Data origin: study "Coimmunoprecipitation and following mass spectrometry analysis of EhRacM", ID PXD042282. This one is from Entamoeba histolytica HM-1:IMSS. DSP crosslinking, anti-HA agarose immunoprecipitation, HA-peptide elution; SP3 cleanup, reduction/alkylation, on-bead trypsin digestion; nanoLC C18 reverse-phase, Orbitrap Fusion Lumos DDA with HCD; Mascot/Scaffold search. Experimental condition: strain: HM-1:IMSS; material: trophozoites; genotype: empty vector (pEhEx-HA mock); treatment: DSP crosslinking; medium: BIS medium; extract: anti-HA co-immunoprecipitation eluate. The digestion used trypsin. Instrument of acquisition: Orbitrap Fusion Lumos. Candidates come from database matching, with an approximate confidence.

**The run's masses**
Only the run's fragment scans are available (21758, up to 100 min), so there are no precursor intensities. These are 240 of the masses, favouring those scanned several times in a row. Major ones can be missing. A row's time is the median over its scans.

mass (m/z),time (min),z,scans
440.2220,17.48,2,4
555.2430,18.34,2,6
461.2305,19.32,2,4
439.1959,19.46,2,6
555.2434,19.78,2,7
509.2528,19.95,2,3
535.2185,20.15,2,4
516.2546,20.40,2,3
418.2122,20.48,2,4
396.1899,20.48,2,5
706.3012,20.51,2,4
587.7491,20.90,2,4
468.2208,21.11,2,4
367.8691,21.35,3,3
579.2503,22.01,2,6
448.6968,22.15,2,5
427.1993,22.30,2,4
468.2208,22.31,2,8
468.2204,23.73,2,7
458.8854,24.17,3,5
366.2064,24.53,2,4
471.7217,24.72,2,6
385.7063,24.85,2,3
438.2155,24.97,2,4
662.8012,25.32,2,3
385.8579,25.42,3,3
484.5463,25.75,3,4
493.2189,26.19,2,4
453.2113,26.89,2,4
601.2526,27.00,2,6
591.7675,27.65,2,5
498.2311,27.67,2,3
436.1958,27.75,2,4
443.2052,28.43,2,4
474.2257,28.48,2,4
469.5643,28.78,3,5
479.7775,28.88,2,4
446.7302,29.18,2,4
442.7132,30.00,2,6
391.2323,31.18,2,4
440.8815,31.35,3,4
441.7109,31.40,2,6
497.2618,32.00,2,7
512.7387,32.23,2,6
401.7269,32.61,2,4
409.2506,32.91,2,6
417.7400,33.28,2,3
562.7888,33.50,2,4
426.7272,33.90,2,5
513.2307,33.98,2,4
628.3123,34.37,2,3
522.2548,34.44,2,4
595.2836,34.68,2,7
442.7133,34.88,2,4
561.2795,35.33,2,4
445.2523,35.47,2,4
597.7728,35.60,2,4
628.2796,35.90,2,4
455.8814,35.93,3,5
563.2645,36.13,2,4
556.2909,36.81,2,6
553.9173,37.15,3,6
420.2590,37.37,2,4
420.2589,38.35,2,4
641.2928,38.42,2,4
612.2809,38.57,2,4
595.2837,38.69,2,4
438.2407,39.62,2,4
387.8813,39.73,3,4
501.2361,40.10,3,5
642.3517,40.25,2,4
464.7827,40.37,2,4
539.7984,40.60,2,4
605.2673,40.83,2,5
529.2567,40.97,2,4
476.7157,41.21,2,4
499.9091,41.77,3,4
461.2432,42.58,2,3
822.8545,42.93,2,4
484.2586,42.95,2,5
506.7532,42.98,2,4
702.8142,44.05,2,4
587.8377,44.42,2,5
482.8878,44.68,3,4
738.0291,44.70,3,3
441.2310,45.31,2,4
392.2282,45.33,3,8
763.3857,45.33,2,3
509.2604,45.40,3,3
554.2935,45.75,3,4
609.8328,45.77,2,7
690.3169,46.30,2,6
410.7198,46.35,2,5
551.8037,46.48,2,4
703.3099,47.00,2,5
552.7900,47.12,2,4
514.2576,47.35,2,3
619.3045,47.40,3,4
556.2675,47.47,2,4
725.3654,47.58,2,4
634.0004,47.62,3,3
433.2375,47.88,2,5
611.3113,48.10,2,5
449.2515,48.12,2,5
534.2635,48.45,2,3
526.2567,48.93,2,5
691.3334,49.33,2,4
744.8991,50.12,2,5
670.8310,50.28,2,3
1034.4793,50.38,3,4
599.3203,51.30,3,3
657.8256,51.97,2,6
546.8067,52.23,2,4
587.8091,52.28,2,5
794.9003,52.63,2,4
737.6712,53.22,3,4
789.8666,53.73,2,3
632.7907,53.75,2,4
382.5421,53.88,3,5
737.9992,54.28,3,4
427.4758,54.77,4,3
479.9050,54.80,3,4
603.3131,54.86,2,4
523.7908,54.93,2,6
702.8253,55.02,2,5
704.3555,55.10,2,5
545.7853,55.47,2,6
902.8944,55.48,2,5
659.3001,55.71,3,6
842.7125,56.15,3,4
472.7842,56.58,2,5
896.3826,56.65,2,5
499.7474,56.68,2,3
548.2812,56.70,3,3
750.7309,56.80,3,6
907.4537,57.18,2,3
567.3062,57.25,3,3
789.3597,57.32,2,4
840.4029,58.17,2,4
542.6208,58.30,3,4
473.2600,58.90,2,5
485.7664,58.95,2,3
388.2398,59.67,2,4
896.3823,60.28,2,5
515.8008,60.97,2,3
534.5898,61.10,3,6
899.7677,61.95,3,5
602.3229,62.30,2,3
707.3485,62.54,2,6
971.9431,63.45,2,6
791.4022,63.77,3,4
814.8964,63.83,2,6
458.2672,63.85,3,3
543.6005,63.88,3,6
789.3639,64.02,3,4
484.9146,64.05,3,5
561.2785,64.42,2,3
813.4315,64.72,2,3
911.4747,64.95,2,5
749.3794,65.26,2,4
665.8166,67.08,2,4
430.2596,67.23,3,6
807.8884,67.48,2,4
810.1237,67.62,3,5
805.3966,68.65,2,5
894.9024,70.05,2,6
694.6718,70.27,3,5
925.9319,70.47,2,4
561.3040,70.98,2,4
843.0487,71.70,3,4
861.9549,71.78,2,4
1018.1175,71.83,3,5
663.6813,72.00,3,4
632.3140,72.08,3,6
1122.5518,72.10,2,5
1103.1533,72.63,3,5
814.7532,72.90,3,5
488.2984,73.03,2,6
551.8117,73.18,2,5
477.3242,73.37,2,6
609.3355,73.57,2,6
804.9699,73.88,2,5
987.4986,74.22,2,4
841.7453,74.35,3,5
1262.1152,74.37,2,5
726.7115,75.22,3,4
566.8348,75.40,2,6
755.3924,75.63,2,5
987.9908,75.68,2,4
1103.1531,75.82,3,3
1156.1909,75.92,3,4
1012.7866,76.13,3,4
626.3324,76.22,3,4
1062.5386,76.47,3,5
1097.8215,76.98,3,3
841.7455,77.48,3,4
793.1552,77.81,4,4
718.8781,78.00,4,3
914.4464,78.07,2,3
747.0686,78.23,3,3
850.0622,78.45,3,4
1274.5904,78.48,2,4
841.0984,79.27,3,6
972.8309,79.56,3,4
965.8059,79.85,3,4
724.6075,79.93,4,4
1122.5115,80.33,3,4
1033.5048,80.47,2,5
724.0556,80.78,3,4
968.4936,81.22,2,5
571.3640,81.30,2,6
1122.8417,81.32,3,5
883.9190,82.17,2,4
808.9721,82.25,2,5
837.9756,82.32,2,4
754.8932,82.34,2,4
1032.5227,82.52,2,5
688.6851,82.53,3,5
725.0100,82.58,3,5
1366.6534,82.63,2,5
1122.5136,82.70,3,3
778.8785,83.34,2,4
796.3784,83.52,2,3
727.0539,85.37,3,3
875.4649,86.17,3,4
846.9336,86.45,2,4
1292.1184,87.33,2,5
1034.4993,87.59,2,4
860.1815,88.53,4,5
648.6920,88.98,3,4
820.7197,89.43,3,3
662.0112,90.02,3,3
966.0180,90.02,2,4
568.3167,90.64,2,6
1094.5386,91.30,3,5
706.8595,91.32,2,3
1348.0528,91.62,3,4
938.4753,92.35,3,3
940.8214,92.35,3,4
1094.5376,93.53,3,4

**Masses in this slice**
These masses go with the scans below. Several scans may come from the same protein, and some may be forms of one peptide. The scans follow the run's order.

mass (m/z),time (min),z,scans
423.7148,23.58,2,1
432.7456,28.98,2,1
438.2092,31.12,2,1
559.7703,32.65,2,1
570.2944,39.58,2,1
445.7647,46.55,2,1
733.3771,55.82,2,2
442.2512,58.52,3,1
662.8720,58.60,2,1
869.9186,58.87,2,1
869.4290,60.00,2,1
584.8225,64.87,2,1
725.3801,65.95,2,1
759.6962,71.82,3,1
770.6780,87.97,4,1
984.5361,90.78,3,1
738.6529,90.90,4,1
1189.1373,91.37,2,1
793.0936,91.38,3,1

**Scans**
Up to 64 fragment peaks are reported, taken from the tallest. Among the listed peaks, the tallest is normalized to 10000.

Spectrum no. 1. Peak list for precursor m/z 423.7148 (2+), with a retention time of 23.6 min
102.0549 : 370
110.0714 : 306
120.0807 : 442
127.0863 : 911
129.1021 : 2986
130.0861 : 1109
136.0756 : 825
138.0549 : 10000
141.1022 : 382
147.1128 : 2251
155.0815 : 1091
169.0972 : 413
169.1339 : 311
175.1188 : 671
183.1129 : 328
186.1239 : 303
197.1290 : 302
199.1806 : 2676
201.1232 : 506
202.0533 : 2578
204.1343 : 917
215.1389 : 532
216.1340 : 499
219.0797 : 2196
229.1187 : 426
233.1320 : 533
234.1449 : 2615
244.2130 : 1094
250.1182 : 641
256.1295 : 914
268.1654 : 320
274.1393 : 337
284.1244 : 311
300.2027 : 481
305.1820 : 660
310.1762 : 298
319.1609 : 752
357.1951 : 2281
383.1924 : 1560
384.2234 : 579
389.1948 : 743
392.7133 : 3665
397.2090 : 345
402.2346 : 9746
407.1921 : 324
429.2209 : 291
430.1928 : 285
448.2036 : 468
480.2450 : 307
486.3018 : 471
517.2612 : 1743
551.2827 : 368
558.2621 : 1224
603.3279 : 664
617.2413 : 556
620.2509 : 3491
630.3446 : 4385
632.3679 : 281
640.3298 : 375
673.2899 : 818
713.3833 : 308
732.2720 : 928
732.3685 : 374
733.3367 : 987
Explained peaks: [(147.11, "y1"), (204.13, "y2"), (319.16, "y3"), (448.20, "y4"), (620.25, "y6"), (733.34, "y7"), (129.10, "y1-H2O"), (130.09, "y1-NH3"), (186.12, "y2-H2O"), (430.19, "y4-H2O"), (199.18, "a2"), (102.05, "E immonium")]
Call: IIGDEN(deam)GK, almost certain, 99%
Protein: Glutamate synthase beta subunit, putative (EHI_110520, C4LUA1)

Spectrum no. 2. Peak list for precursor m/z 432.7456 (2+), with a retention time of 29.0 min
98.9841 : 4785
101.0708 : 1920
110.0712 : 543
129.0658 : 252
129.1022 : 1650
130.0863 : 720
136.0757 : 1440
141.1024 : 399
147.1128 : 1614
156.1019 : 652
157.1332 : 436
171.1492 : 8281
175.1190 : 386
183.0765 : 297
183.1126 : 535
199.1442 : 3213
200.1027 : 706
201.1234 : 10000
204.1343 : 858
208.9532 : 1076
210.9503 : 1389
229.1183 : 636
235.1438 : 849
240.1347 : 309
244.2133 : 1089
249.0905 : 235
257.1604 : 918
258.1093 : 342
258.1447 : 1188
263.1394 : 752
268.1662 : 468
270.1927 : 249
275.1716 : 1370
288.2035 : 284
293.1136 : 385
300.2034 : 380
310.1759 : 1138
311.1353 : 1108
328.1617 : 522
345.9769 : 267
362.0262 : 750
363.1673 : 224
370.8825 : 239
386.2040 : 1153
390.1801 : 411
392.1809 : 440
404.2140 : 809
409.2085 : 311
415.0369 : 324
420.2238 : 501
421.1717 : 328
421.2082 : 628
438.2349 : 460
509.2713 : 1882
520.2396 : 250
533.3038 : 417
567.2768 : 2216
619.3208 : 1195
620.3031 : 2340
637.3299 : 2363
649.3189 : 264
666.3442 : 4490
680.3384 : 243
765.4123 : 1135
Explained peaks: [(147.11, "y1"), (275.17, "y2"), (404.21, "y3"), (567.28, "y4"), (666.34, "y5"), (765.41, "y6"), (199.14, "b2"), (129.10, "y1-H2O"), (130.09, "y1-NH3"), (257.16, "y2-H2O"), (258.14, "y2-NH3"), (386.20, "y3-H2O"), (649.32, "y5-NH3"), (171.15, "a2"), (392.18, "internal VYE"), (421.17, "internal YEQ"), (520.24, "internal VYEQ"), (101.07, "Q immonium"), (136.08, "Y immonium")]
Call: VVVYEQK, almost certain, 99%
Protein: Glutamate synthase beta subunit, putative (EHI_110520, C4LUA1)

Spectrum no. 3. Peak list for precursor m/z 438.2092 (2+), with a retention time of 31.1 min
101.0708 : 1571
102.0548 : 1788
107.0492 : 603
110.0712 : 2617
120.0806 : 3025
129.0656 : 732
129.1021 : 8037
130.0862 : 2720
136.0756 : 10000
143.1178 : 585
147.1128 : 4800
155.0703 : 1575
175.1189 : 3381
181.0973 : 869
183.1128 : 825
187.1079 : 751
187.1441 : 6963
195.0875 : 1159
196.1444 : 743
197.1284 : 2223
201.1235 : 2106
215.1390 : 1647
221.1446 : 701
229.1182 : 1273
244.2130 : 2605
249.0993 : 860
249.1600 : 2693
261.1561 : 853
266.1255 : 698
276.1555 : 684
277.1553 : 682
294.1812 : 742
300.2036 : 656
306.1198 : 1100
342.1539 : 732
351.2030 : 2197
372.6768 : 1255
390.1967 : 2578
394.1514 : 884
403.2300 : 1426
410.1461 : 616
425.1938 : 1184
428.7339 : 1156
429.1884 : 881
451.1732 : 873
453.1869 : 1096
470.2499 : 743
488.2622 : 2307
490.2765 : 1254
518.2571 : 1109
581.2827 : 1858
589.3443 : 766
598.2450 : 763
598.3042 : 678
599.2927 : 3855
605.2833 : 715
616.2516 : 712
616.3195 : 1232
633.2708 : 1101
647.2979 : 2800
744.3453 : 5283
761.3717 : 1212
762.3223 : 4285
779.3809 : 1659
Explained peaks: [(175.12, "y1"), (403.23, "y3"), (518.26, "y4"), (647.30, "y5"), (762.32, "y6"), (229.12, "b2"), (201.12, "a2"), (102.05, "E immonium")]
Call: LDEDIDR, highly likely, 90%
Protein: Glutamate synthase beta subunit, putative (EHI_110520, C4LUA1)

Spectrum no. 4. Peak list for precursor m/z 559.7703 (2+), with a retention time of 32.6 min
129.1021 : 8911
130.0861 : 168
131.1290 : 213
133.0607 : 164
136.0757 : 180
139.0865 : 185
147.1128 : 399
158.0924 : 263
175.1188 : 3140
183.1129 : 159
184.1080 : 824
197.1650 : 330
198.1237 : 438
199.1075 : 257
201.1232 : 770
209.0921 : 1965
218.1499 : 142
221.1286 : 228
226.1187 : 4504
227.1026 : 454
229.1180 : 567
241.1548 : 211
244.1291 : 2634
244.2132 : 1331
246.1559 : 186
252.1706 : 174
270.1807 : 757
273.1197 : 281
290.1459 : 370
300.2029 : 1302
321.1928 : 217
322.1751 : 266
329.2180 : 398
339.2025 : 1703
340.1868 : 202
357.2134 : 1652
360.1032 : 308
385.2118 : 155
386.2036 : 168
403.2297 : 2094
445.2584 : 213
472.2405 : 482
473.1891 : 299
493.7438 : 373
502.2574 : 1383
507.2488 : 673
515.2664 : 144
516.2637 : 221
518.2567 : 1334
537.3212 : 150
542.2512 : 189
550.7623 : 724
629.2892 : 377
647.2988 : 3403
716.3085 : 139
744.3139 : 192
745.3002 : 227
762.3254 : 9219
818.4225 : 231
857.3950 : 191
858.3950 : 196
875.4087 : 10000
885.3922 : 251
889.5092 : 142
Against scan 3, this peptide measures about 243.12 Da heavier. Recurring here: scan 3's y1, y3, y4, y5 and y6. Shifted by that mass: that scan's b2 to 472.24 (b4 here).
Explained peaks: [(175.12, "y1"), (290.15, "y2"), (403.23, "y3"), (518.26, "y4"), (647.30, "y5"), (762.33, "y6"), (875.41, "y7"), (502.26, "y8^2+"), (244.13, "b2"), (357.21, "b3"), (472.24, "b4"), (716.31, "b6"), (158.09, "y1-NH3"), (273.12, "y2-NH3"), (386.20, "y3-NH3"), (629.29, "y5-H2O"), (744.31, "y6-H2O"), (745.30, "y6-NH3"), (857.40, "y7-H2O"), (493.74, "y8-NH3^2+"), (226.12, "b2-H2O"), (227.10, "b2-NH3"), (339.20, "b3-H2O"), (340.19, "b3-NH3"), (329.22, "a3"), (550.76, "prec-H2O^2+"), (201.12, "internal LD-CO"), (229.12, "internal LD"), (360.10, "internal DED"), (473.19, "internal LDED"), (858.40, "y7-H2O isotope")]
Call: DKLDEDIDR, almost certain, 99%
Protein: Glutamate synthase beta subunit, putative (EHI_110520, C4LUA1)

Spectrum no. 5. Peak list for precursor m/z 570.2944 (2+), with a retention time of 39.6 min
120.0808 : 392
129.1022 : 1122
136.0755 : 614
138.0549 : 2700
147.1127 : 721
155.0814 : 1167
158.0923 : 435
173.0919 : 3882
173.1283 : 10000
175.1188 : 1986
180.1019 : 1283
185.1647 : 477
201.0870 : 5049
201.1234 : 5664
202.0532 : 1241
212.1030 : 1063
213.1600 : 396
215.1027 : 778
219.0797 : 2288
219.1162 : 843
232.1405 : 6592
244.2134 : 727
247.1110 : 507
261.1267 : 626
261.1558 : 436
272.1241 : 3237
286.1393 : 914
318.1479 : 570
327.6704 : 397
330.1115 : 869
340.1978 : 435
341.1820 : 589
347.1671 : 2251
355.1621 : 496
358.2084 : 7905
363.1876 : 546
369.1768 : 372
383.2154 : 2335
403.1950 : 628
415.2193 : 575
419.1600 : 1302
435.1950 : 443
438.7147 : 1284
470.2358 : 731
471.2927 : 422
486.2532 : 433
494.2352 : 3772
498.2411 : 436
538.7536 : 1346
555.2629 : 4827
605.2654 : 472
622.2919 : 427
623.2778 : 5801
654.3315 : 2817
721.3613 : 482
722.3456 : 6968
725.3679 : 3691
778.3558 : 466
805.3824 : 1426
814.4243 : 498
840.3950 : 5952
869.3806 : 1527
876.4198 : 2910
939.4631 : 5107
Explained peaks: [(175.12, "y1"), (383.22, "y3"), (498.24, "y4"), (555.26, "y5"), (654.33, "y6"), (327.67, "y6^2+"), (725.37, "y7"), (363.19, "y7^2+"), (840.40, "y8"), (939.46, "y9"), (470.24, "y9^2+"), (201.12, "b2"), (415.22, "b4"), (486.25, "b5"), (158.09, "y1-NH3"), (173.13, "a2"), (272.12, "internal VGD"), (286.14, "internal VDA")]
Call: SIVDAVGDAHR, almost certain, 99%
Protein: Glutamate synthase beta subunit, putative (EHI_110520, C4LUA1)

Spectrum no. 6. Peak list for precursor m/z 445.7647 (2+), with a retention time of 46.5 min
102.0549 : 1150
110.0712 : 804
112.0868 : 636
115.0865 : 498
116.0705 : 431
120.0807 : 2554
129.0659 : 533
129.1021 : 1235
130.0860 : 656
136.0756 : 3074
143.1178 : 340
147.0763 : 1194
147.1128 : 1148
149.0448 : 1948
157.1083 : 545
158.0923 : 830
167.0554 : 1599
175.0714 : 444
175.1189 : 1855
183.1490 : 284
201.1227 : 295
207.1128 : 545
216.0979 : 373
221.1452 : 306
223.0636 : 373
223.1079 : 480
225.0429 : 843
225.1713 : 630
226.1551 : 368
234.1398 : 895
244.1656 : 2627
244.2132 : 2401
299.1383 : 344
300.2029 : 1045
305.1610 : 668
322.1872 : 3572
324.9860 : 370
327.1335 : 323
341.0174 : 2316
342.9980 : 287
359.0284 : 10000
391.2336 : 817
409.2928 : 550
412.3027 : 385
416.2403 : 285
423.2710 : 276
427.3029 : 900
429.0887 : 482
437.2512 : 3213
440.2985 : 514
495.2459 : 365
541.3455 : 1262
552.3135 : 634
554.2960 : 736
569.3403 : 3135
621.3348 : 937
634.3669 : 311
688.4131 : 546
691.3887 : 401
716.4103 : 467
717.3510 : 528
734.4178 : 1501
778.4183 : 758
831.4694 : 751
Explained peaks: [(175.12, "y1"), (322.19, "y2"), (621.33, "y5"), (734.42, "y6"), (440.30, "b4"), (569.34, "b5"), (716.41, "b6"), (157.11, "y1-H2O"), (158.09, "y1-NH3"), (305.16, "y2-NH3"), (423.27, "b4-NH3"), (552.31, "b5-NH3"), (412.30, "a4"), (541.35, "a5"), (688.41, "a6"), (437.25, "prec-NH3^2+"), (102.05, "E immonium"), (112.09, "R-NH3 immonium"), (120.08, "F immonium")]
Call: RLGIEFR, almost certain, 99%
Protein: Glutamate synthase beta subunit, putative (EHI_110520, C4LUA1)

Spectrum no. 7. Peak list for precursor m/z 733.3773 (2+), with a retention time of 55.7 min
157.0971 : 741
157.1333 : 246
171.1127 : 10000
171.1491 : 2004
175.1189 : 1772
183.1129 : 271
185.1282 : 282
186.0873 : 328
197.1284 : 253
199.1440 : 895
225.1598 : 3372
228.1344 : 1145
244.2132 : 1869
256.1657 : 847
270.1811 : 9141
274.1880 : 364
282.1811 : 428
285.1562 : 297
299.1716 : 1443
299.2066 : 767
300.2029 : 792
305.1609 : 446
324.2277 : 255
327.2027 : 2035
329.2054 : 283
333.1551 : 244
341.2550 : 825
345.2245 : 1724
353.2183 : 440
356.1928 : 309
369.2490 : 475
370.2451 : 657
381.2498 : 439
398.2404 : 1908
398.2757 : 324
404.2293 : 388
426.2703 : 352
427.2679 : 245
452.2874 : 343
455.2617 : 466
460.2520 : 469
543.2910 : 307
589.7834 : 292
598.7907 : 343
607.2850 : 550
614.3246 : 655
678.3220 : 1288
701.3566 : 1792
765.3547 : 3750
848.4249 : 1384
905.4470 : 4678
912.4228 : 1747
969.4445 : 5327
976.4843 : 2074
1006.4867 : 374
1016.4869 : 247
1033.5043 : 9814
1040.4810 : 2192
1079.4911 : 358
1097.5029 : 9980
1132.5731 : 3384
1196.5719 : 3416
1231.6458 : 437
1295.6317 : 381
Explained peaks: [(175.12, "y1"), (274.19, "y2"), (345.22, "y3"), (460.25, "y4"), (607.29, "y5"), (678.32, "y6"), (765.35, "y7"), (912.42, "y8"), (969.44, "y9"), (1040.48, "y10"), (1097.50, "y11"), (1196.57, "y12"), (598.79, "y12^2+"), (1295.63, "y13"), (171.11, "b2"), (270.18, "b3"), (369.25, "b4"), (426.27, "b5"), (543.29, "y5-CH4SO"), (614.32, "y6-CH4SO"), (701.36, "y7-CH4SO"), (848.42, "y8-CH4SO"), (905.45, "y9-CH4SO"), (976.48, "y10-CH4SO"), (1033.50, "y11-CH4SO"), (1079.49, "y11-H2O"), (1132.57, "y12-CH4SO"), (589.78, "y12-H2O^2+"), (1231.65, "y13-CH4SO"), (341.26, "a4"), (398.28, "a5"), (157.10, "internal VG"), (171.15, "internal VV-CO"), (186.09, "internal GAG"), (199.14, "internal VV"), (228.13, "internal VGA"), (256.17, "internal VVG"), (285.16, "internal VGAG"), (327.20, "internal AVVG"), (333.16, "internal GAGF")]
Call: VAVVGAGFSAM(ox)DAVR, almost certain, 99%
Protein: Glutamate synthase beta subunit, putative (EHI_110520, C4LUA1)

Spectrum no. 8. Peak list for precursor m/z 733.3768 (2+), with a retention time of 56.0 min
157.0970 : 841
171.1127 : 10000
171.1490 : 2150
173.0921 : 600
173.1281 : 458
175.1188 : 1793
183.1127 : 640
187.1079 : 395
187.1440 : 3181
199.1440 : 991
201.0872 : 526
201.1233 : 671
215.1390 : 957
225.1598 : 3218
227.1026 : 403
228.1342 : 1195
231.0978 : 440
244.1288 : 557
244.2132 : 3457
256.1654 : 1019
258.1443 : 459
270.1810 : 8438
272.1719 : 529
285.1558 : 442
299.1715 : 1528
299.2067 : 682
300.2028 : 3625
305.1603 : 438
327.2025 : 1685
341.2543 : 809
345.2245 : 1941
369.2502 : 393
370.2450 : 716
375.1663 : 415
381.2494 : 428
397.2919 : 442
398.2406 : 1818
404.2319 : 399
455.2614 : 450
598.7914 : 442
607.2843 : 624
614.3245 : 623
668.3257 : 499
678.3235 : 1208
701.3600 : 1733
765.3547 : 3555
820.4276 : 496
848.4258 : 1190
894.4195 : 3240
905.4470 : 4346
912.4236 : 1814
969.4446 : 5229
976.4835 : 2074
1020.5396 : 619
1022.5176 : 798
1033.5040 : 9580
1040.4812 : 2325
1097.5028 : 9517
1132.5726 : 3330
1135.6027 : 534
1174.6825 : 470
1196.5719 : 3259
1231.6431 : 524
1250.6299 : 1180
Same precursor as scan 7 and at about the same time. Shared peaks include that scan's y6, y7, y8, y9, y10, y11, y12 and y12^2+.
Explained peaks: [(175.12, "y1"), (345.22, "y3"), (607.28, "y5"), (678.32, "y6"), (765.35, "y7"), (912.42, "y8"), (969.44, "y9"), (1040.48, "y10"), (1097.50, "y11"), (1196.57, "y12"), (598.79, "y12^2+"), (171.11, "b2"), (270.18, "b3"), (369.25, "b4"), (614.32, "y6-CH4SO"), (701.36, "y7-CH4SO"), (848.43, "y8-CH4SO"), (894.42, "y8-H2O"), (905.45, "y9-CH4SO"), (976.48, "y10-CH4SO"), (1033.50, "y11-CH4SO"), (1132.57, "y12-CH4SO"), (1231.64, "y13-CH4SO"), (341.25, "a4"), (157.10, "internal VG"), (171.15, "internal VV-CO"), (199.14, "internal VV"), (228.13, "internal VGA"), (256.17, "internal VVG"), (285.16, "internal VGAG"), (327.20, "internal AVVG")]
Call: VAVVGAGFSAM(ox)DAVR, almost certain, 99%
Protein: Glutamate synthase beta subunit, putative (EHI_110520, C4LUA1)

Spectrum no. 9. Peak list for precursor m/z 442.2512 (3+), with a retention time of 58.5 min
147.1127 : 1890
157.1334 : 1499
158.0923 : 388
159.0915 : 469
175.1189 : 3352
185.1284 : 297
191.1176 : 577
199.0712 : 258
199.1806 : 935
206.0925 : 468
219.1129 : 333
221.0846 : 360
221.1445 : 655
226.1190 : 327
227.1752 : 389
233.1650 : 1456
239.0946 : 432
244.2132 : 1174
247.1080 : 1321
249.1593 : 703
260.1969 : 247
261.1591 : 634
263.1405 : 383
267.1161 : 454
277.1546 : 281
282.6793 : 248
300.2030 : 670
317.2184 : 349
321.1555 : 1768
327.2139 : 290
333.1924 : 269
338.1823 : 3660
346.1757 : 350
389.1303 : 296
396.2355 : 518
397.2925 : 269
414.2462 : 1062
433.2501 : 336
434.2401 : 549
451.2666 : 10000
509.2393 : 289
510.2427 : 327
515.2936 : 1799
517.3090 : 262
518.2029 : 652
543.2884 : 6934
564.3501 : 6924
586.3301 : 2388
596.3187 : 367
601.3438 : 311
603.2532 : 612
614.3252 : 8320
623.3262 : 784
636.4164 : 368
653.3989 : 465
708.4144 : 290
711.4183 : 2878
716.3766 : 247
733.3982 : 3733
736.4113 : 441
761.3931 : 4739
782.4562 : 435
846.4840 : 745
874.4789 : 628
Explained peaks: [(175.12, "y1"), (338.18, "y2"), (451.27, "y3"), (564.35, "y4"), (282.68, "y4^2+"), (711.42, "y5"), (782.46, "y6"), (327.21, "b3"), (414.25, "b4"), (543.29, "b5"), (614.33, "b6"), (761.39, "b7"), (874.48, "b8"), (158.09, "y1-NH3"), (321.16, "y2-NH3"), (434.24, "y3-NH3"), (396.24, "b4-H2O"), (263.14, "b5-H2O^2+"), (596.32, "b6-H2O"), (515.29, "a5"), (586.33, "a6"), (733.40, "a7"), (846.48, "a8"), (191.12, "internal AF-CO"), (199.18, "internal II-CO"), (219.11, "internal AF"), (227.18, "internal II"), (233.17, "internal FI-CO"), (249.16, "internal IY-CO"), (261.16, "internal FI"), (277.15, "internal IY")]
Call: RLGSEAFIIYR, almost certain, 99%
Protein: Glutamate synthase beta subunit, putative (EHI_110520, C4LUA1)

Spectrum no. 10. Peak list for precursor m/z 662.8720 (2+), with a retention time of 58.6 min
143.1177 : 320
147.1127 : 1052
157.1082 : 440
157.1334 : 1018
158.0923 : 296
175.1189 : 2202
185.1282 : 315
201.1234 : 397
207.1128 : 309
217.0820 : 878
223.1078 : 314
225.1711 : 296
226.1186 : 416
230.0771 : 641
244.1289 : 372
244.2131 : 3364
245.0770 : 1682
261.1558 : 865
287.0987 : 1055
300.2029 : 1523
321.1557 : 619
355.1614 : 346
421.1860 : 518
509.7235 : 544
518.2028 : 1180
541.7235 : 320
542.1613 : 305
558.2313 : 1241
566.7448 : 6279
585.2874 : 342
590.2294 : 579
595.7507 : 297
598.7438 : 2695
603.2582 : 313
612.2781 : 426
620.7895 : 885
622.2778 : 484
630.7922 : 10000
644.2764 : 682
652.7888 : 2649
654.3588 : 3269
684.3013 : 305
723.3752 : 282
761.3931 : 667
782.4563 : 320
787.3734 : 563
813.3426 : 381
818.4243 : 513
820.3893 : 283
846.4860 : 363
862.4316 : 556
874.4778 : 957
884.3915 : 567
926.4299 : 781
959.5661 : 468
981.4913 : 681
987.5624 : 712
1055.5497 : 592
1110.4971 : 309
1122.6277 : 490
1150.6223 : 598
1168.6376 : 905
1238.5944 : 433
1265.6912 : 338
The same neutral mass as scan 9, in a different charge state and at about the same time. The peaks in common include scan 9's b7, b8, y1 and y6.
Explained peaks: [(175.12, "y1"), (782.46, "y6"), (1055.55, "y9"), (1168.64, "y10"), (761.39, "b7"), (874.48, "b8"), (987.56, "b9"), (1150.62, "b10"), (157.11, "y1-H2O"), (158.09, "y1-NH3"), (321.16, "y2-NH3"), (846.49, "a8"), (959.57, "a9"), (1122.63, "a10"), (654.36, "prec-NH3^2+")]
Call: RLGSEAFIIYR, almost certain, 99%
Protein: Glutamate synthase beta subunit, putative (EHI_110520, C4LUA1)

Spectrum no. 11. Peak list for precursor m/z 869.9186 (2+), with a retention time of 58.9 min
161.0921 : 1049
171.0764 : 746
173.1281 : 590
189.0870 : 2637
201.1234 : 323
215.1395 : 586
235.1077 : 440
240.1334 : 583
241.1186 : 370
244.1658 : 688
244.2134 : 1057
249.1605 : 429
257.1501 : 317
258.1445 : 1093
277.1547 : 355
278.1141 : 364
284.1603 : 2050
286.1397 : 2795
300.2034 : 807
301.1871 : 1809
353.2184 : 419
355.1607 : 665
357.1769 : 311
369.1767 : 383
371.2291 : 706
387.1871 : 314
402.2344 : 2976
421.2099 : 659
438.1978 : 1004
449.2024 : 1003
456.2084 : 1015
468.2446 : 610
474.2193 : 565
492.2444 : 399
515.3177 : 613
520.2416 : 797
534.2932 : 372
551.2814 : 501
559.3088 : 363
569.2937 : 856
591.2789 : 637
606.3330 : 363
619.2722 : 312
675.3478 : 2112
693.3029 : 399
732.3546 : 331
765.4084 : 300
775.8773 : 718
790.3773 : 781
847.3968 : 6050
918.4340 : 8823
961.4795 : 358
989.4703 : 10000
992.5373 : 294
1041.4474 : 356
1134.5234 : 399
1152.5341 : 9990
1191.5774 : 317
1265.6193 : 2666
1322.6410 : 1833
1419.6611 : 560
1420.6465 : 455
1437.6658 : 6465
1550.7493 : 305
Explained peaks: [(244.17, "y2"), (301.19, "y3"), (402.23, "y4"), (515.32, "y5"), (675.35, "y6"), (790.38, "y7"), (847.40, "y8"), (918.43, "y9"), (989.47, "y10"), (1152.53, "y11"), (1265.62, "y12"), (1322.64, "y13"), (1437.67, "y14"), (1550.75, "y15"), (775.88, "y15^2+"), (189.09, "b2"), (474.22, "b5"), (1134.52, "y11-H2O"), (1419.66, "y14-H2O"), (171.08, "b2-H2O"), (284.16, "b3-H2O"), (456.21, "b5-H2O"), (569.29, "b6-H2O"), (732.35, "b7-H2O"), (1420.65, "b14-H2O"), (161.09, "a2"), (173.13, "internal SI-CO"), (201.12, "internal SI"), (215.14, "internal IT"), (235.11, "internal YA"), (249.16, "internal LY-CO"), (277.15, "internal LY"), (286.14, "internal IN(deam)G"), (449.20, "internal N(deam)GLY")]
Call: TSIN(deam)GLYAAGDC(cam)ITGPK, almost certain, 99%
Protein: Glutamate synthase beta subunit, putative (EHI_110520, C4LUA1)

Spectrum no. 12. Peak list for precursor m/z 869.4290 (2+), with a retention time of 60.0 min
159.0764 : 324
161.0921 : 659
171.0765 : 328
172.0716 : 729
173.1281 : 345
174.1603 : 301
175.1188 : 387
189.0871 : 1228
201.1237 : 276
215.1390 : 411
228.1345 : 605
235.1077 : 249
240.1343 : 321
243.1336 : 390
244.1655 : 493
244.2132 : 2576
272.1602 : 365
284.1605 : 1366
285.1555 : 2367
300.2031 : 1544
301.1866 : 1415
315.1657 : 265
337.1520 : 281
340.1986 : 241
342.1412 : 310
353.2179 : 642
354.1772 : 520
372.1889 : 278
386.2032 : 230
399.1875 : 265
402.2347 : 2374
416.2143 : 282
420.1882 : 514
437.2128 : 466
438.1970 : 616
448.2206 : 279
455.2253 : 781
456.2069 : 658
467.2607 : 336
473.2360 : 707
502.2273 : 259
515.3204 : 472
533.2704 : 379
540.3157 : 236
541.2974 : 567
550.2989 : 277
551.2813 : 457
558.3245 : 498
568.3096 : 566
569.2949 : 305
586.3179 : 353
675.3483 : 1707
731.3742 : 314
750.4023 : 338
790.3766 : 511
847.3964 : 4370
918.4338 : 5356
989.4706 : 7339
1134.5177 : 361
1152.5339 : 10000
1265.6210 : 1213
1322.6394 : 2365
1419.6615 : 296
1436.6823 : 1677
Compared with scan 11, this peptide measures about 0.98 Da lighter. The peaks in common include scan 11's y6, y7, y8, y9, y10, y11, y12 and y13. Shifted by that mass: that scan's b5 to 473.24, y14 to 1436.68.
Explained peaks: [(244.17, "y2"), (301.19, "y3"), (402.23, "y4"), (515.32, "y5"), (675.35, "y6"), (790.38, "y7"), (847.40, "y8"), (918.43, "y9"), (989.47, "y10"), (1152.53, "y11"), (1265.62, "y12"), (1322.64, "y13"), (1436.68, "y14"), (189.09, "b2"), (416.21, "b4"), (473.24, "b5"), (586.32, "b6"), (1134.52, "y11-H2O"), (171.08, "b2-H2O"), (284.16, "b3-H2O"), (399.19, "b4-NH3"), (455.23, "b5-H2O"), (456.21, "b5-NH3"), (568.31, "b6-H2O"), (569.29, "b6-NH3"), (731.37, "b7-H2O"), (1419.66, "b14-H2O"), (161.09, "a2"), (558.32, "a6"), (159.08, "internal TG"), (172.07, "internal NG"), (173.13, "internal SI-CO"), (201.12, "internal SI"), (215.14, "internal IT"), (228.13, "internal IN"), (235.11, "internal YA"), (272.16, "internal ITG"), (285.16, "internal ING"), (315.17, "internal SIN"), (372.19, "internal SING"), (448.22, "internal NGLY")]
Call: TSINGLYAAGDC(cam)ITGPK, almost certain, 99%
Protein: Glutamate synthase beta subunit, putative (EHI_110520, C4LUA1)

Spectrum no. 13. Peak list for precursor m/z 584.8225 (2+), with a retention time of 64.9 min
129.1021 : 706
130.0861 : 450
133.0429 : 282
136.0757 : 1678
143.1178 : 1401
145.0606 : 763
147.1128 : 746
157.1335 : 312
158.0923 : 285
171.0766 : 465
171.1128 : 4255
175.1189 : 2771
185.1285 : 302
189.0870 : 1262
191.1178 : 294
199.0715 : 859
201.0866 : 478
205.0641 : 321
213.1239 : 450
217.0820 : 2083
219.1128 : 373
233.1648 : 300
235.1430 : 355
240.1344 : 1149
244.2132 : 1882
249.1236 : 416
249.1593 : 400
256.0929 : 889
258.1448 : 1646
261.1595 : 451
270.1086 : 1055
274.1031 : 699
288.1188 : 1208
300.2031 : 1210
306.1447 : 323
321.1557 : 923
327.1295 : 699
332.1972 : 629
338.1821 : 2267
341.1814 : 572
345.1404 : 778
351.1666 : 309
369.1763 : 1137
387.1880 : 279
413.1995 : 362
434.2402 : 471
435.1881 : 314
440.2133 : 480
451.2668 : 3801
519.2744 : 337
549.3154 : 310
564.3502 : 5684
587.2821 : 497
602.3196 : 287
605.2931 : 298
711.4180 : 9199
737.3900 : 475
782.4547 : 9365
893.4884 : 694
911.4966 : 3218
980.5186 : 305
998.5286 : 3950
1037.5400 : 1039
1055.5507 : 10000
Relative to scan 10, this peptide measures about 156.10 Da lighter. Shared peaks include scan 10's y1, y6 and y9. Moved by the same mass: scan 10's b7 to 605.29 (b6 here).
Explained peaks: [(175.12, "y1"), (338.18, "y2"), (451.27, "y3"), (564.35, "y4"), (711.42, "y5"), (782.45, "y6"), (911.50, "y7"), (998.53, "y8"), (1055.55, "y9"), (171.11, "b2"), (258.14, "b3"), (387.19, "b4"), (605.29, "b6"), (158.09, "y1-NH3"), (321.16, "y2-NH3"), (434.24, "y3-NH3"), (893.49, "y7-H2O"), (980.52, "y8-H2O"), (1037.54, "y9-H2O"), (519.27, "y9-H2O^2+"), (240.13, "b3-H2O"), (369.18, "b4-H2O"), (440.21, "b5-H2O"), (587.28, "b6-H2O"), (143.12, "a2"), (145.06, "internal GS"), (189.09, "internal SE-CO"), (191.12, "internal AF-CO"), (199.07, "internal SE-H2O"), (201.09, "internal EA"), (217.08, "internal SE"), (219.11, "internal AF"), (233.16, "internal FI-CO"), (256.09, "internal GSE-H2O"), (261.16, "internal FI"), (270.11, "internal SEA-H2O"), (274.10, "internal GSE"), (288.12, "internal SEA"), (332.20, "internal AFI"), (345.14, "internal GSEA"), (435.19, "internal SEAF"), (136.08, "Y immonium")]
Call: LGSEAFIIYR, almost certain, 99%
Protein: Glutamate synthase beta subunit, putative (EHI_110520, C4LUA1)

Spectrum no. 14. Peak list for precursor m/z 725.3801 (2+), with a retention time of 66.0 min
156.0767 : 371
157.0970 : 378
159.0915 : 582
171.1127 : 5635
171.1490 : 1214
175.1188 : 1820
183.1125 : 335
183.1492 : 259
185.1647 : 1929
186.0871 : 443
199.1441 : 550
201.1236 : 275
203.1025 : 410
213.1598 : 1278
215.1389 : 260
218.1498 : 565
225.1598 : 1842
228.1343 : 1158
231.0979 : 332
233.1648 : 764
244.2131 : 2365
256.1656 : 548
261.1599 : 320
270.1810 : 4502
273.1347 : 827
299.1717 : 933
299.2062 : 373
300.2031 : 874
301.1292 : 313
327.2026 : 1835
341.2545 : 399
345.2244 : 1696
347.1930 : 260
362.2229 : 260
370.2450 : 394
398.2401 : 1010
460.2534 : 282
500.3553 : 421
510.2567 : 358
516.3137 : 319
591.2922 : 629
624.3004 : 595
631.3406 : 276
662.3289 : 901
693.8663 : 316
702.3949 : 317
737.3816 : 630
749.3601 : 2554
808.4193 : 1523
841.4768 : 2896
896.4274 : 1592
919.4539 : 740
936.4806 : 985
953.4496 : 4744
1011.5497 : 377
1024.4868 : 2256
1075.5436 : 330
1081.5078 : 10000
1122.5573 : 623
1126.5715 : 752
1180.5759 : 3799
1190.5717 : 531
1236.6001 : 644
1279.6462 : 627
Against scan 8, the neutral mass is about 15.99 Da lighter. Shared peaks include scan 8's b2, b3, y1 and y3. Moved by the same mass: that scan's y5 to 591.29, y6 to 662.33, y7 to 749.36, y8 to 896.43, y9 to 953.45.
Explained peaks: [(175.12, "y1"), (345.22, "y3"), (460.25, "y4"), (591.29, "y5"), (662.33, "y6"), (749.36, "y7"), (896.43, "y8"), (953.45, "y9"), (1024.49, "y10"), (1081.51, "y11"), (1180.58, "y12"), (1279.65, "y13"), (171.11, "b2"), (270.18, "b3"), (157.10, "internal VG"), (171.15, "internal VV-CO"), (186.09, "internal GAG"), (199.14, "internal VV"), (228.13, "internal VGA"), (256.17, "internal VVG"), (327.20, "internal AVVG")]
Call: VAVVGAGFSAMDAVR, almost certain, 99%
Protein: Glutamate synthase beta subunit, putative (EHI_110520, C4LUA1)

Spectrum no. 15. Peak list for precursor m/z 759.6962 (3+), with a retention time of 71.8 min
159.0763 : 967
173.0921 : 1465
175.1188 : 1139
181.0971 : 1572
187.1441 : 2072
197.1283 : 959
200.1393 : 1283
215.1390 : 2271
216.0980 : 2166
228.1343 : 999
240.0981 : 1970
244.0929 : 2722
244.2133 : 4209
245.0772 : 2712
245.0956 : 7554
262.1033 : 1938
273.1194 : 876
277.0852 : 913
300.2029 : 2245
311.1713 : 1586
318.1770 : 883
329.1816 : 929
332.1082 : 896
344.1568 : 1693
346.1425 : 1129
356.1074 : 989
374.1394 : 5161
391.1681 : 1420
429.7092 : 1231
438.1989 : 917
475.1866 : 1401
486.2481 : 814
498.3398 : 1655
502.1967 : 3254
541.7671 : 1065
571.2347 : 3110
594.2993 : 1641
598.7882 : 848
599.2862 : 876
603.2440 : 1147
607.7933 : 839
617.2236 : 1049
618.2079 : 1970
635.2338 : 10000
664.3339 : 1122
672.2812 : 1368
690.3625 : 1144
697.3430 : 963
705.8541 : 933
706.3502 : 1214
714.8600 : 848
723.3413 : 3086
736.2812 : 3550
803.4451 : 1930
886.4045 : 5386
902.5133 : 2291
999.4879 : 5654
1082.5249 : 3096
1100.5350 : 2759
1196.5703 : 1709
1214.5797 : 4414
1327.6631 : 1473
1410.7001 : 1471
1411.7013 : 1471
Explained peaks: [(262.10, "y2"), (635.23, "y5"), (736.28, "y6"), (159.08, "b2"), (273.12, "b3"), (344.16, "b4"), (594.30, "b6"), (723.34, "b7"), (886.40, "b8"), (999.49, "b9"), (1100.54, "b10"), (1214.58, "b11"), (607.79, "b11^2+"), (1327.66, "b12"), (664.33, "b12^2+"), (714.86, "b13^2+"), (244.09, "y2-H2O"), (245.08, "y2-NH3"), (571.23, "y5-CH4SO"), (617.22, "y5-H2O"), (618.21, "y5-NH3"), (672.28, "y6-CH4SO"), (1082.52, "b10-H2O"), (541.77, "b10-H2O^2+"), (1196.57, "b11-H2O"), (598.79, "b11-H2O^2+"), (599.29, "b11-NH3^2+"), (1410.70, "b13-H2O"), (705.85, "b13-H2O^2+"), (706.35, "b13-NH3^2+"), (187.14, "internal LT-CO"), (197.13, "internal LT-H2O"), (200.14, "internal NL-CO"), (215.14, "internal LT"), (216.10, "internal TN"), (228.13, "internal NL"), (245.10, "internal PM(ox)"), (277.09, "internal M(ox)E"), (311.17, "internal LTN-H2O"), (329.18, "internal LTN"), (346.14, "internal TPM(ox)"), (374.14, "internal PM(ox)E"), (475.19, "internal TPM(ox)E"), (502.20, "internal PM(ox)EQ"), (1411.70, "b13-H2O isotope")]
Call: ASNAIHEYLTNLTITPM(ox)EQD, almost certain, 99%
Protein: Glutamate synthase beta subunit, putative (EHI_110520, C4LUA1)

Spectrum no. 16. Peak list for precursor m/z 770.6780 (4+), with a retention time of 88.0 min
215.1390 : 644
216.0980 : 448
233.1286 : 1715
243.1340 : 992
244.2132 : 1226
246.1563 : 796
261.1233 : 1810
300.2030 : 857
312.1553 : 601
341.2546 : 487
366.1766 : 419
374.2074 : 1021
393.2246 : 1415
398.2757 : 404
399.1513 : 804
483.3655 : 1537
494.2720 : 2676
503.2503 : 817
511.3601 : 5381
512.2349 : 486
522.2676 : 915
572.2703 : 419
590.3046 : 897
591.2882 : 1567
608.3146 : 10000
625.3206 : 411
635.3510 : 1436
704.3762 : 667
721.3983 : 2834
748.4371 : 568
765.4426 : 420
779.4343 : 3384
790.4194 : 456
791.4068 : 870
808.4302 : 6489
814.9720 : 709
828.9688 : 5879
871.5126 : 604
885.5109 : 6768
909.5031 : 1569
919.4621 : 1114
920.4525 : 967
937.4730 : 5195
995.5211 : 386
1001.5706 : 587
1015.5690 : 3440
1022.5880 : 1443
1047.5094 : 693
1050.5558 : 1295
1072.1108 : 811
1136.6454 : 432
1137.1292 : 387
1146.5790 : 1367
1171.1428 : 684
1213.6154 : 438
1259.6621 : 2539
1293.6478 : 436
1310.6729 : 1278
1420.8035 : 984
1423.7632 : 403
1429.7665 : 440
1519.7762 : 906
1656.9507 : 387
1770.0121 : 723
Explained peaks: [(246.16, "y2"), (393.22, "y3"), (494.27, "y4"), (608.31, "y5"), (721.40, "y6"), (808.43, "y7"), (937.47, "y8"), (1050.56, "y9"), (1213.62, "y10"), (1310.67, "y11"), (1423.76, "y12"), (341.25, "b3"), (398.28, "b4"), (511.36, "b5"), (909.50, "b9"), (1022.59, "b10"), (1420.80, "b14"), (779.43, "b15^2+"), (828.97, "b16^2+"), (1770.01, "b17"), (885.51, "b17^2+"), (1015.57, "b19^2+"), (1072.11, "b20^2+"), (590.30, "y5-H2O"), (591.29, "y5-NH3"), (704.38, "y6-NH3"), (790.42, "y7-H2O"), (791.41, "y7-NH3"), (919.46, "y8-H2O"), (920.45, "y8-NH3"), (1293.65, "y11-NH3"), (1171.14, "b22-H2O^2+"), (483.37, "a5"), (215.14, "internal LE-CO"), (216.10, "internal NT"), (233.13, "internal PY-CO"), (243.13, "internal LE"), (261.12, "internal PY"), (366.18, "internal VEH"), (374.21, "internal IPY"), (399.15, "internal PGED"), (503.25, "internal PYLE"), (512.23, "internal PGEDL"), (625.32, "internal PGEDLI")]
Call: KVLGIPGEDLIGVEHVIPYLESINTFAR, almost certain, 99%
Protein: Glutamate synthase beta subunit, putative (EHI_110520, C4LUA1)

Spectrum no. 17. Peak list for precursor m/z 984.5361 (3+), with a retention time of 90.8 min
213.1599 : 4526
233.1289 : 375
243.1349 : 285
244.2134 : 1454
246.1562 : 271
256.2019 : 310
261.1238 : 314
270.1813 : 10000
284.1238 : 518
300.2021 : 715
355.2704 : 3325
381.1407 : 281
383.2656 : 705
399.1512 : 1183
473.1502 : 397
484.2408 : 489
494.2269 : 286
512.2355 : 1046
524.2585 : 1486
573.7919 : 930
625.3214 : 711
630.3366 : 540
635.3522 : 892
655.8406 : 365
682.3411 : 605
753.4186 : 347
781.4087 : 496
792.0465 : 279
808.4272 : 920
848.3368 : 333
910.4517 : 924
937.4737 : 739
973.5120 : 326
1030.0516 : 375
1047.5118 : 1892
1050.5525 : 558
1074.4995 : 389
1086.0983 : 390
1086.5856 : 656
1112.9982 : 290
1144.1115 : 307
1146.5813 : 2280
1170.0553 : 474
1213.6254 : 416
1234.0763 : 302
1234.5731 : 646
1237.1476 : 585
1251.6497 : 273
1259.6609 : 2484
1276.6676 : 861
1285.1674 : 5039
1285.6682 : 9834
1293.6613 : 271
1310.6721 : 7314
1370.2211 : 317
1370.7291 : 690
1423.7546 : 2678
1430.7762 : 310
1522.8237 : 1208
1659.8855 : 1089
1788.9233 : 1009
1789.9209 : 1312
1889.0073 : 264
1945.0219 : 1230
Against scan 16, the neutral mass is about 128.10 Da lighter. The peaks in common include scan 16's y2, y7, y8, y9, y10, y11 and y12. Moved by the same mass: scan 16's b3 to 213.16 (b2 here), b4 to 270.18 (b3 here), b5 to 383.27 (b4 here), b9 to 781.41 (b8 here).
Explained peaks: [(246.16, "y2"), (808.43, "y7"), (937.47, "y8"), (1050.55, "y9"), (1213.63, "y10"), (1310.67, "y11"), (655.84, "y11^2+"), (1423.75, "y12"), (1522.82, "y13"), (1659.89, "y14"), (1788.92, "y15"), (1945.02, "y17"), (1086.10, "y19^2+"), (1285.17, "y23^2+"), (1370.22, "y25^2+"), (213.16, "b2"), (270.18, "b3"), (383.27, "b4"), (781.41, "b8"), (355.27, "a4"), (753.42, "a8"), (233.13, "internal PY-CO"), (243.13, "internal LE"), (261.12, "internal PY"), (284.12, "internal PGE"), (399.15, "internal PGED"), (512.24, "internal PGEDL"), (625.32, "internal PGEDLI"), (1285.67, "y23^2+ isotope"), (1370.73, "y25^2+ isotope"), (1789.92, "y15 isotope")]
Call: VLGIPGEDLIGVEHVIPYLESINTFAR, almost certain, 99%
Protein: Glutamate synthase beta subunit, putative (EHI_110520, C4LUA1)

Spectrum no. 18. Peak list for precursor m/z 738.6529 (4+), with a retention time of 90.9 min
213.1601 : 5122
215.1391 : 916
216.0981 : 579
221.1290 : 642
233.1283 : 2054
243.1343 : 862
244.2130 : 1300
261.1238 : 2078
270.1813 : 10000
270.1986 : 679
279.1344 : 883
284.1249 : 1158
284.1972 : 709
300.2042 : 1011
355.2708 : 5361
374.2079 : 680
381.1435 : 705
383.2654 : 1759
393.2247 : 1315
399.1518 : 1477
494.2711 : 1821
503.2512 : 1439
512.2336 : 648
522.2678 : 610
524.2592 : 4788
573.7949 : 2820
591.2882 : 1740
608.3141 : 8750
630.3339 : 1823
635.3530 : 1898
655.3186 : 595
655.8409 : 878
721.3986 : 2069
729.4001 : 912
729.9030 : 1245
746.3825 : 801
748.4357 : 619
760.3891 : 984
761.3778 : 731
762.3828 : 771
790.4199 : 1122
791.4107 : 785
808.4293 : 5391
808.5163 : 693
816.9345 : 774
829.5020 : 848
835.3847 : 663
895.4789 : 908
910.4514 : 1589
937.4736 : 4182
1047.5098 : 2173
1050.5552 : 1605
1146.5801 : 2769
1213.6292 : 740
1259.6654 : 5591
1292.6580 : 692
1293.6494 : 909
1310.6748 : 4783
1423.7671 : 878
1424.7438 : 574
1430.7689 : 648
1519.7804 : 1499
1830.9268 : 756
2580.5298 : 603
Same neutral mass as scan 17, in a different charge state and at about the same time. Recurring here: that scan's b4, y7, y8, y9, y10, y11, y11^2+ and y12.
Explained peaks: [(393.22, "y3"), (494.27, "y4"), (608.31, "y5"), (721.40, "y6"), (808.43, "y7"), (937.47, "y8"), (1050.56, "y9"), (1213.63, "y10"), (1310.67, "y11"), (655.84, "y11^2+"), (1423.77, "y12"), (213.16, "b2"), (270.18, "b3"), (383.27, "b4"), (591.29, "y5-NH3"), (790.42, "y7-H2O"), (791.41, "y7-NH3"), (1292.66, "y11-H2O"), (1293.65, "y11-NH3"), (355.27, "a4"), (215.14, "internal LE-CO"), (216.10, "internal NT"), (233.13, "internal PY-CO"), (243.13, "internal LE"), (261.12, "internal PY"), (284.12, "internal PGE"), (284.20, "internal LGI"), (374.21, "internal IPY"), (399.15, "internal PGED"), (503.25, "internal PYLE"), (512.23, "internal PGEDL")]
Call: VLGIPGEDLIGVEHVIPYLESINTFAR, almost certain, 99%
Protein: Glutamate synthase beta subunit, putative (EHI_110520, C4LUA1)

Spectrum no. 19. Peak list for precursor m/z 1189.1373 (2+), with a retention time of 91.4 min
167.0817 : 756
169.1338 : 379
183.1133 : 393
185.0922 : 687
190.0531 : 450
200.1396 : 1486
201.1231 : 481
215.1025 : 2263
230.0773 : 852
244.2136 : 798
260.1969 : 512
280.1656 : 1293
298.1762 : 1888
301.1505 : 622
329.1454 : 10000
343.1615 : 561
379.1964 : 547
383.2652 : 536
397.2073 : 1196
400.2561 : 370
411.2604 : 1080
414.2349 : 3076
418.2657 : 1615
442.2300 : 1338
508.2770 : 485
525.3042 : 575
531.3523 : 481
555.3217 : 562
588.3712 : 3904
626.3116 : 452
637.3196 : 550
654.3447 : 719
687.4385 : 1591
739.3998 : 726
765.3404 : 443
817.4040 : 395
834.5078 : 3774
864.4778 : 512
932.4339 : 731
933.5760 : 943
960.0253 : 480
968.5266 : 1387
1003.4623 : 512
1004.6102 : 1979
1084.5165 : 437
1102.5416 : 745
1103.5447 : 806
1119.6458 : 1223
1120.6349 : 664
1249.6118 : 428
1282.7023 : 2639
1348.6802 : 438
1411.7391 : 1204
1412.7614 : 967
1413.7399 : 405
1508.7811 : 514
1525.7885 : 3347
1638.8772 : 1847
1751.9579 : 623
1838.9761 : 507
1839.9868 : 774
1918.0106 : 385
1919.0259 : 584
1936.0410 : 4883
Explained peaks: [(260.20, "y2"), (418.27, "y4"), (531.35, "y5"), (588.37, "y6"), (687.44, "y7"), (834.51, "y8"), (933.58, "y9"), (1004.61, "y10"), (1119.65, "y11"), (1282.70, "y12"), (1411.74, "y13"), (1525.79, "y14"), (1638.88, "y15"), (1751.96, "y16"), (1838.98, "y17"), (1936.04, "y18"), (968.53, "y18^2+"), (215.10, "b2"), (329.15, "b3"), (442.23, "b4"), (626.31, "b6"), (739.40, "b7"), (400.26, "y4-H2O"), (1919.03, "y18-NH3"), (301.15, "a3"), (414.23, "a4"), (167.08, "internal PS-H2O"), (183.11, "internal SL-H2O"), (185.09, "internal PS"), (201.12, "internal SL"), (230.08, "internal DN"), (280.17, "internal IPS-H2O"), (298.18, "internal IPS"), (343.16, "internal DNI"), (411.26, "internal IPSL"), (525.30, "internal PSLLN"), (654.34, "internal PSLLNE"), (1839.99, "y17 isotope")]
Call: VDNIPSLLNEYDAVFVGIGTLK, almost certain, 99%
Protein: Glutamate synthase beta subunit, putative (EHI_110520, C4LUA1)

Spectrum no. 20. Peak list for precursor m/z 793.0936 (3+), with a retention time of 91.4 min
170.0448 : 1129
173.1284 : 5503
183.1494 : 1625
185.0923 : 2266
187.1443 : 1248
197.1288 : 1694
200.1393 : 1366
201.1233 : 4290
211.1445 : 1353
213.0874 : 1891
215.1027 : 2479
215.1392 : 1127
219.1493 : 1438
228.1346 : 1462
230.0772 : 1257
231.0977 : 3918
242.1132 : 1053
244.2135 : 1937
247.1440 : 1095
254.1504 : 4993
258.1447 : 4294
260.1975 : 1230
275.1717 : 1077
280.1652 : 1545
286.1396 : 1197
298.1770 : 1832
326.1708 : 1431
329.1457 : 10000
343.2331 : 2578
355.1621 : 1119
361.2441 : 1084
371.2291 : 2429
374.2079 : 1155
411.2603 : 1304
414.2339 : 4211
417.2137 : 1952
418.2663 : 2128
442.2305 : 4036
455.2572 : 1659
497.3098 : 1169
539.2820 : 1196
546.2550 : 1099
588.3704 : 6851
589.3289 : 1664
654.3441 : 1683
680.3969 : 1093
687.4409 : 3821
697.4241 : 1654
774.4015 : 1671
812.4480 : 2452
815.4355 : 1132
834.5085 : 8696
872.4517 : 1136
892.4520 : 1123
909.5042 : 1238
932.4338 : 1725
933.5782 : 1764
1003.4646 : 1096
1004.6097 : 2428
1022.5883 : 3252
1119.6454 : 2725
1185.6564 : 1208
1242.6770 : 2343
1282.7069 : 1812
Same neutral mass as scan 19, in a different charge state and at about the same time. Shared peaks include scan 19's y4, y6, y7, y8, y9, y10, y11 and y12.
Explained peaks: [(260.20, "y2"), (361.24, "y3"), (418.27, "y4"), (588.37, "y6"), (687.44, "y7"), (834.51, "y8"), (933.58, "y9"), (1004.61, "y10"), (1119.65, "y11"), (1282.71, "y12"), (215.10, "b2"), (329.15, "b3"), (442.23, "b4"), (539.28, "b5"), (343.23, "y3-H2O"), (201.12, "y4-NH3^2+"), (414.23, "a4"), (228.13, "internal GIG"), (280.17, "internal IPS-H2O"), (286.14, "internal DAV"), (298.18, "internal IPS"), (411.26, "internal IPSL"), (654.34, "internal PSLLNE")]
Call: VDNIPSLLNEYDAVFVGIGTLK, almost certain, 99%
Protein: Glutamate synthase beta subunit, putative (EHI_110520, C4LUA1)

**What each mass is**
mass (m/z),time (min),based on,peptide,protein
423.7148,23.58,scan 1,IIGDEN(deam)GK,"Glutamate synthase beta subunit, putative (C4LUA1)"
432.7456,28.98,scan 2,VVVYEQK,"Glutamate synthase beta subunit, putative (C4LUA1)"
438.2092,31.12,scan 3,LDEDIDR,"Glutamate synthase beta subunit, putative (C4LUA1)"
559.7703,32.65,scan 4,DKLDEDIDR,"Glutamate synthase beta subunit, putative (C4LUA1)"
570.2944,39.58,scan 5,SIVDAVGDAHR,"Glutamate synthase beta subunit, putative (C4LUA1)"
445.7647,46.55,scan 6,RLGIEFR,"Glutamate synthase beta subunit, putative (C4LUA1)"
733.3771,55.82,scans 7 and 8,VAVVGAGFSAM(ox)DAVR,"Glutamate synthase beta subunit, putative (C4LUA1)"
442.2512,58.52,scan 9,RLGSEAFIIYR,"Glutamate synthase beta subunit, putative (C4LUA1)"
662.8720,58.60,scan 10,RLGSEAFIIYR,"Glutamate synthase beta subunit, putative (C4LUA1)"
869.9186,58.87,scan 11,TSIN(deam)GLYAAGDC(cam)ITGPK,"Glutamate synthase beta subunit, putative (C4LUA1)"
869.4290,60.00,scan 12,TSINGLYAAGDC(cam)ITGPK,"Glutamate synthase beta subunit, putative (C4LUA1)"
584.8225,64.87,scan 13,LGSEAFIIYR,"Glutamate synthase beta subunit, putative (C4LUA1)"
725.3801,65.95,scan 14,VAVVGAGFSAMDAVR,"Glutamate synthase beta subunit, putative (C4LUA1)"
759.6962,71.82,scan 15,ASNAIHEYLTNLTITPM(ox)EQD,"Glutamate synthase beta subunit, putative (C4LUA1)"
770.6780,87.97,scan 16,KVLGIPGEDLIGVEHVIPYLESINTFAR,"Glutamate synthase beta subunit, putative (C4LUA1)"
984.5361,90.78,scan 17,VLGIPGEDLIGVEHVIPYLESINTFAR,"Glutamate synthase beta subunit, putative (C4LUA1)"
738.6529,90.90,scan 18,VLGIPGEDLIGVEHVIPYLESINTFAR,"Glutamate synthase beta subunit, putative (C4LUA1)"
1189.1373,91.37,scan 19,VDNIPSLLNEYDAVFVGIGTLK,"Glutamate synthase beta subunit, putative (C4LUA1)"
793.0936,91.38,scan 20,VDNIPSLLNEYDAVFVGIGTLK,"Glutamate synthase beta subunit, putative (C4LUA1)"

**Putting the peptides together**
- Scans 1, 2, 3, 4, 5, 6, 7, 8, 9, 10, 11, 12, 13, 14, 15, 16, 17, 18, 19 and 20: 14 peptides of Glutamate synthase beta subunit, putative (EHI_110520, C4LUA1). These scans cover residues 161-167, 186-194, 197-203, 208-229, 231-258, 265-279, 283-293, 325-332 and 401-448 of its 448 residues.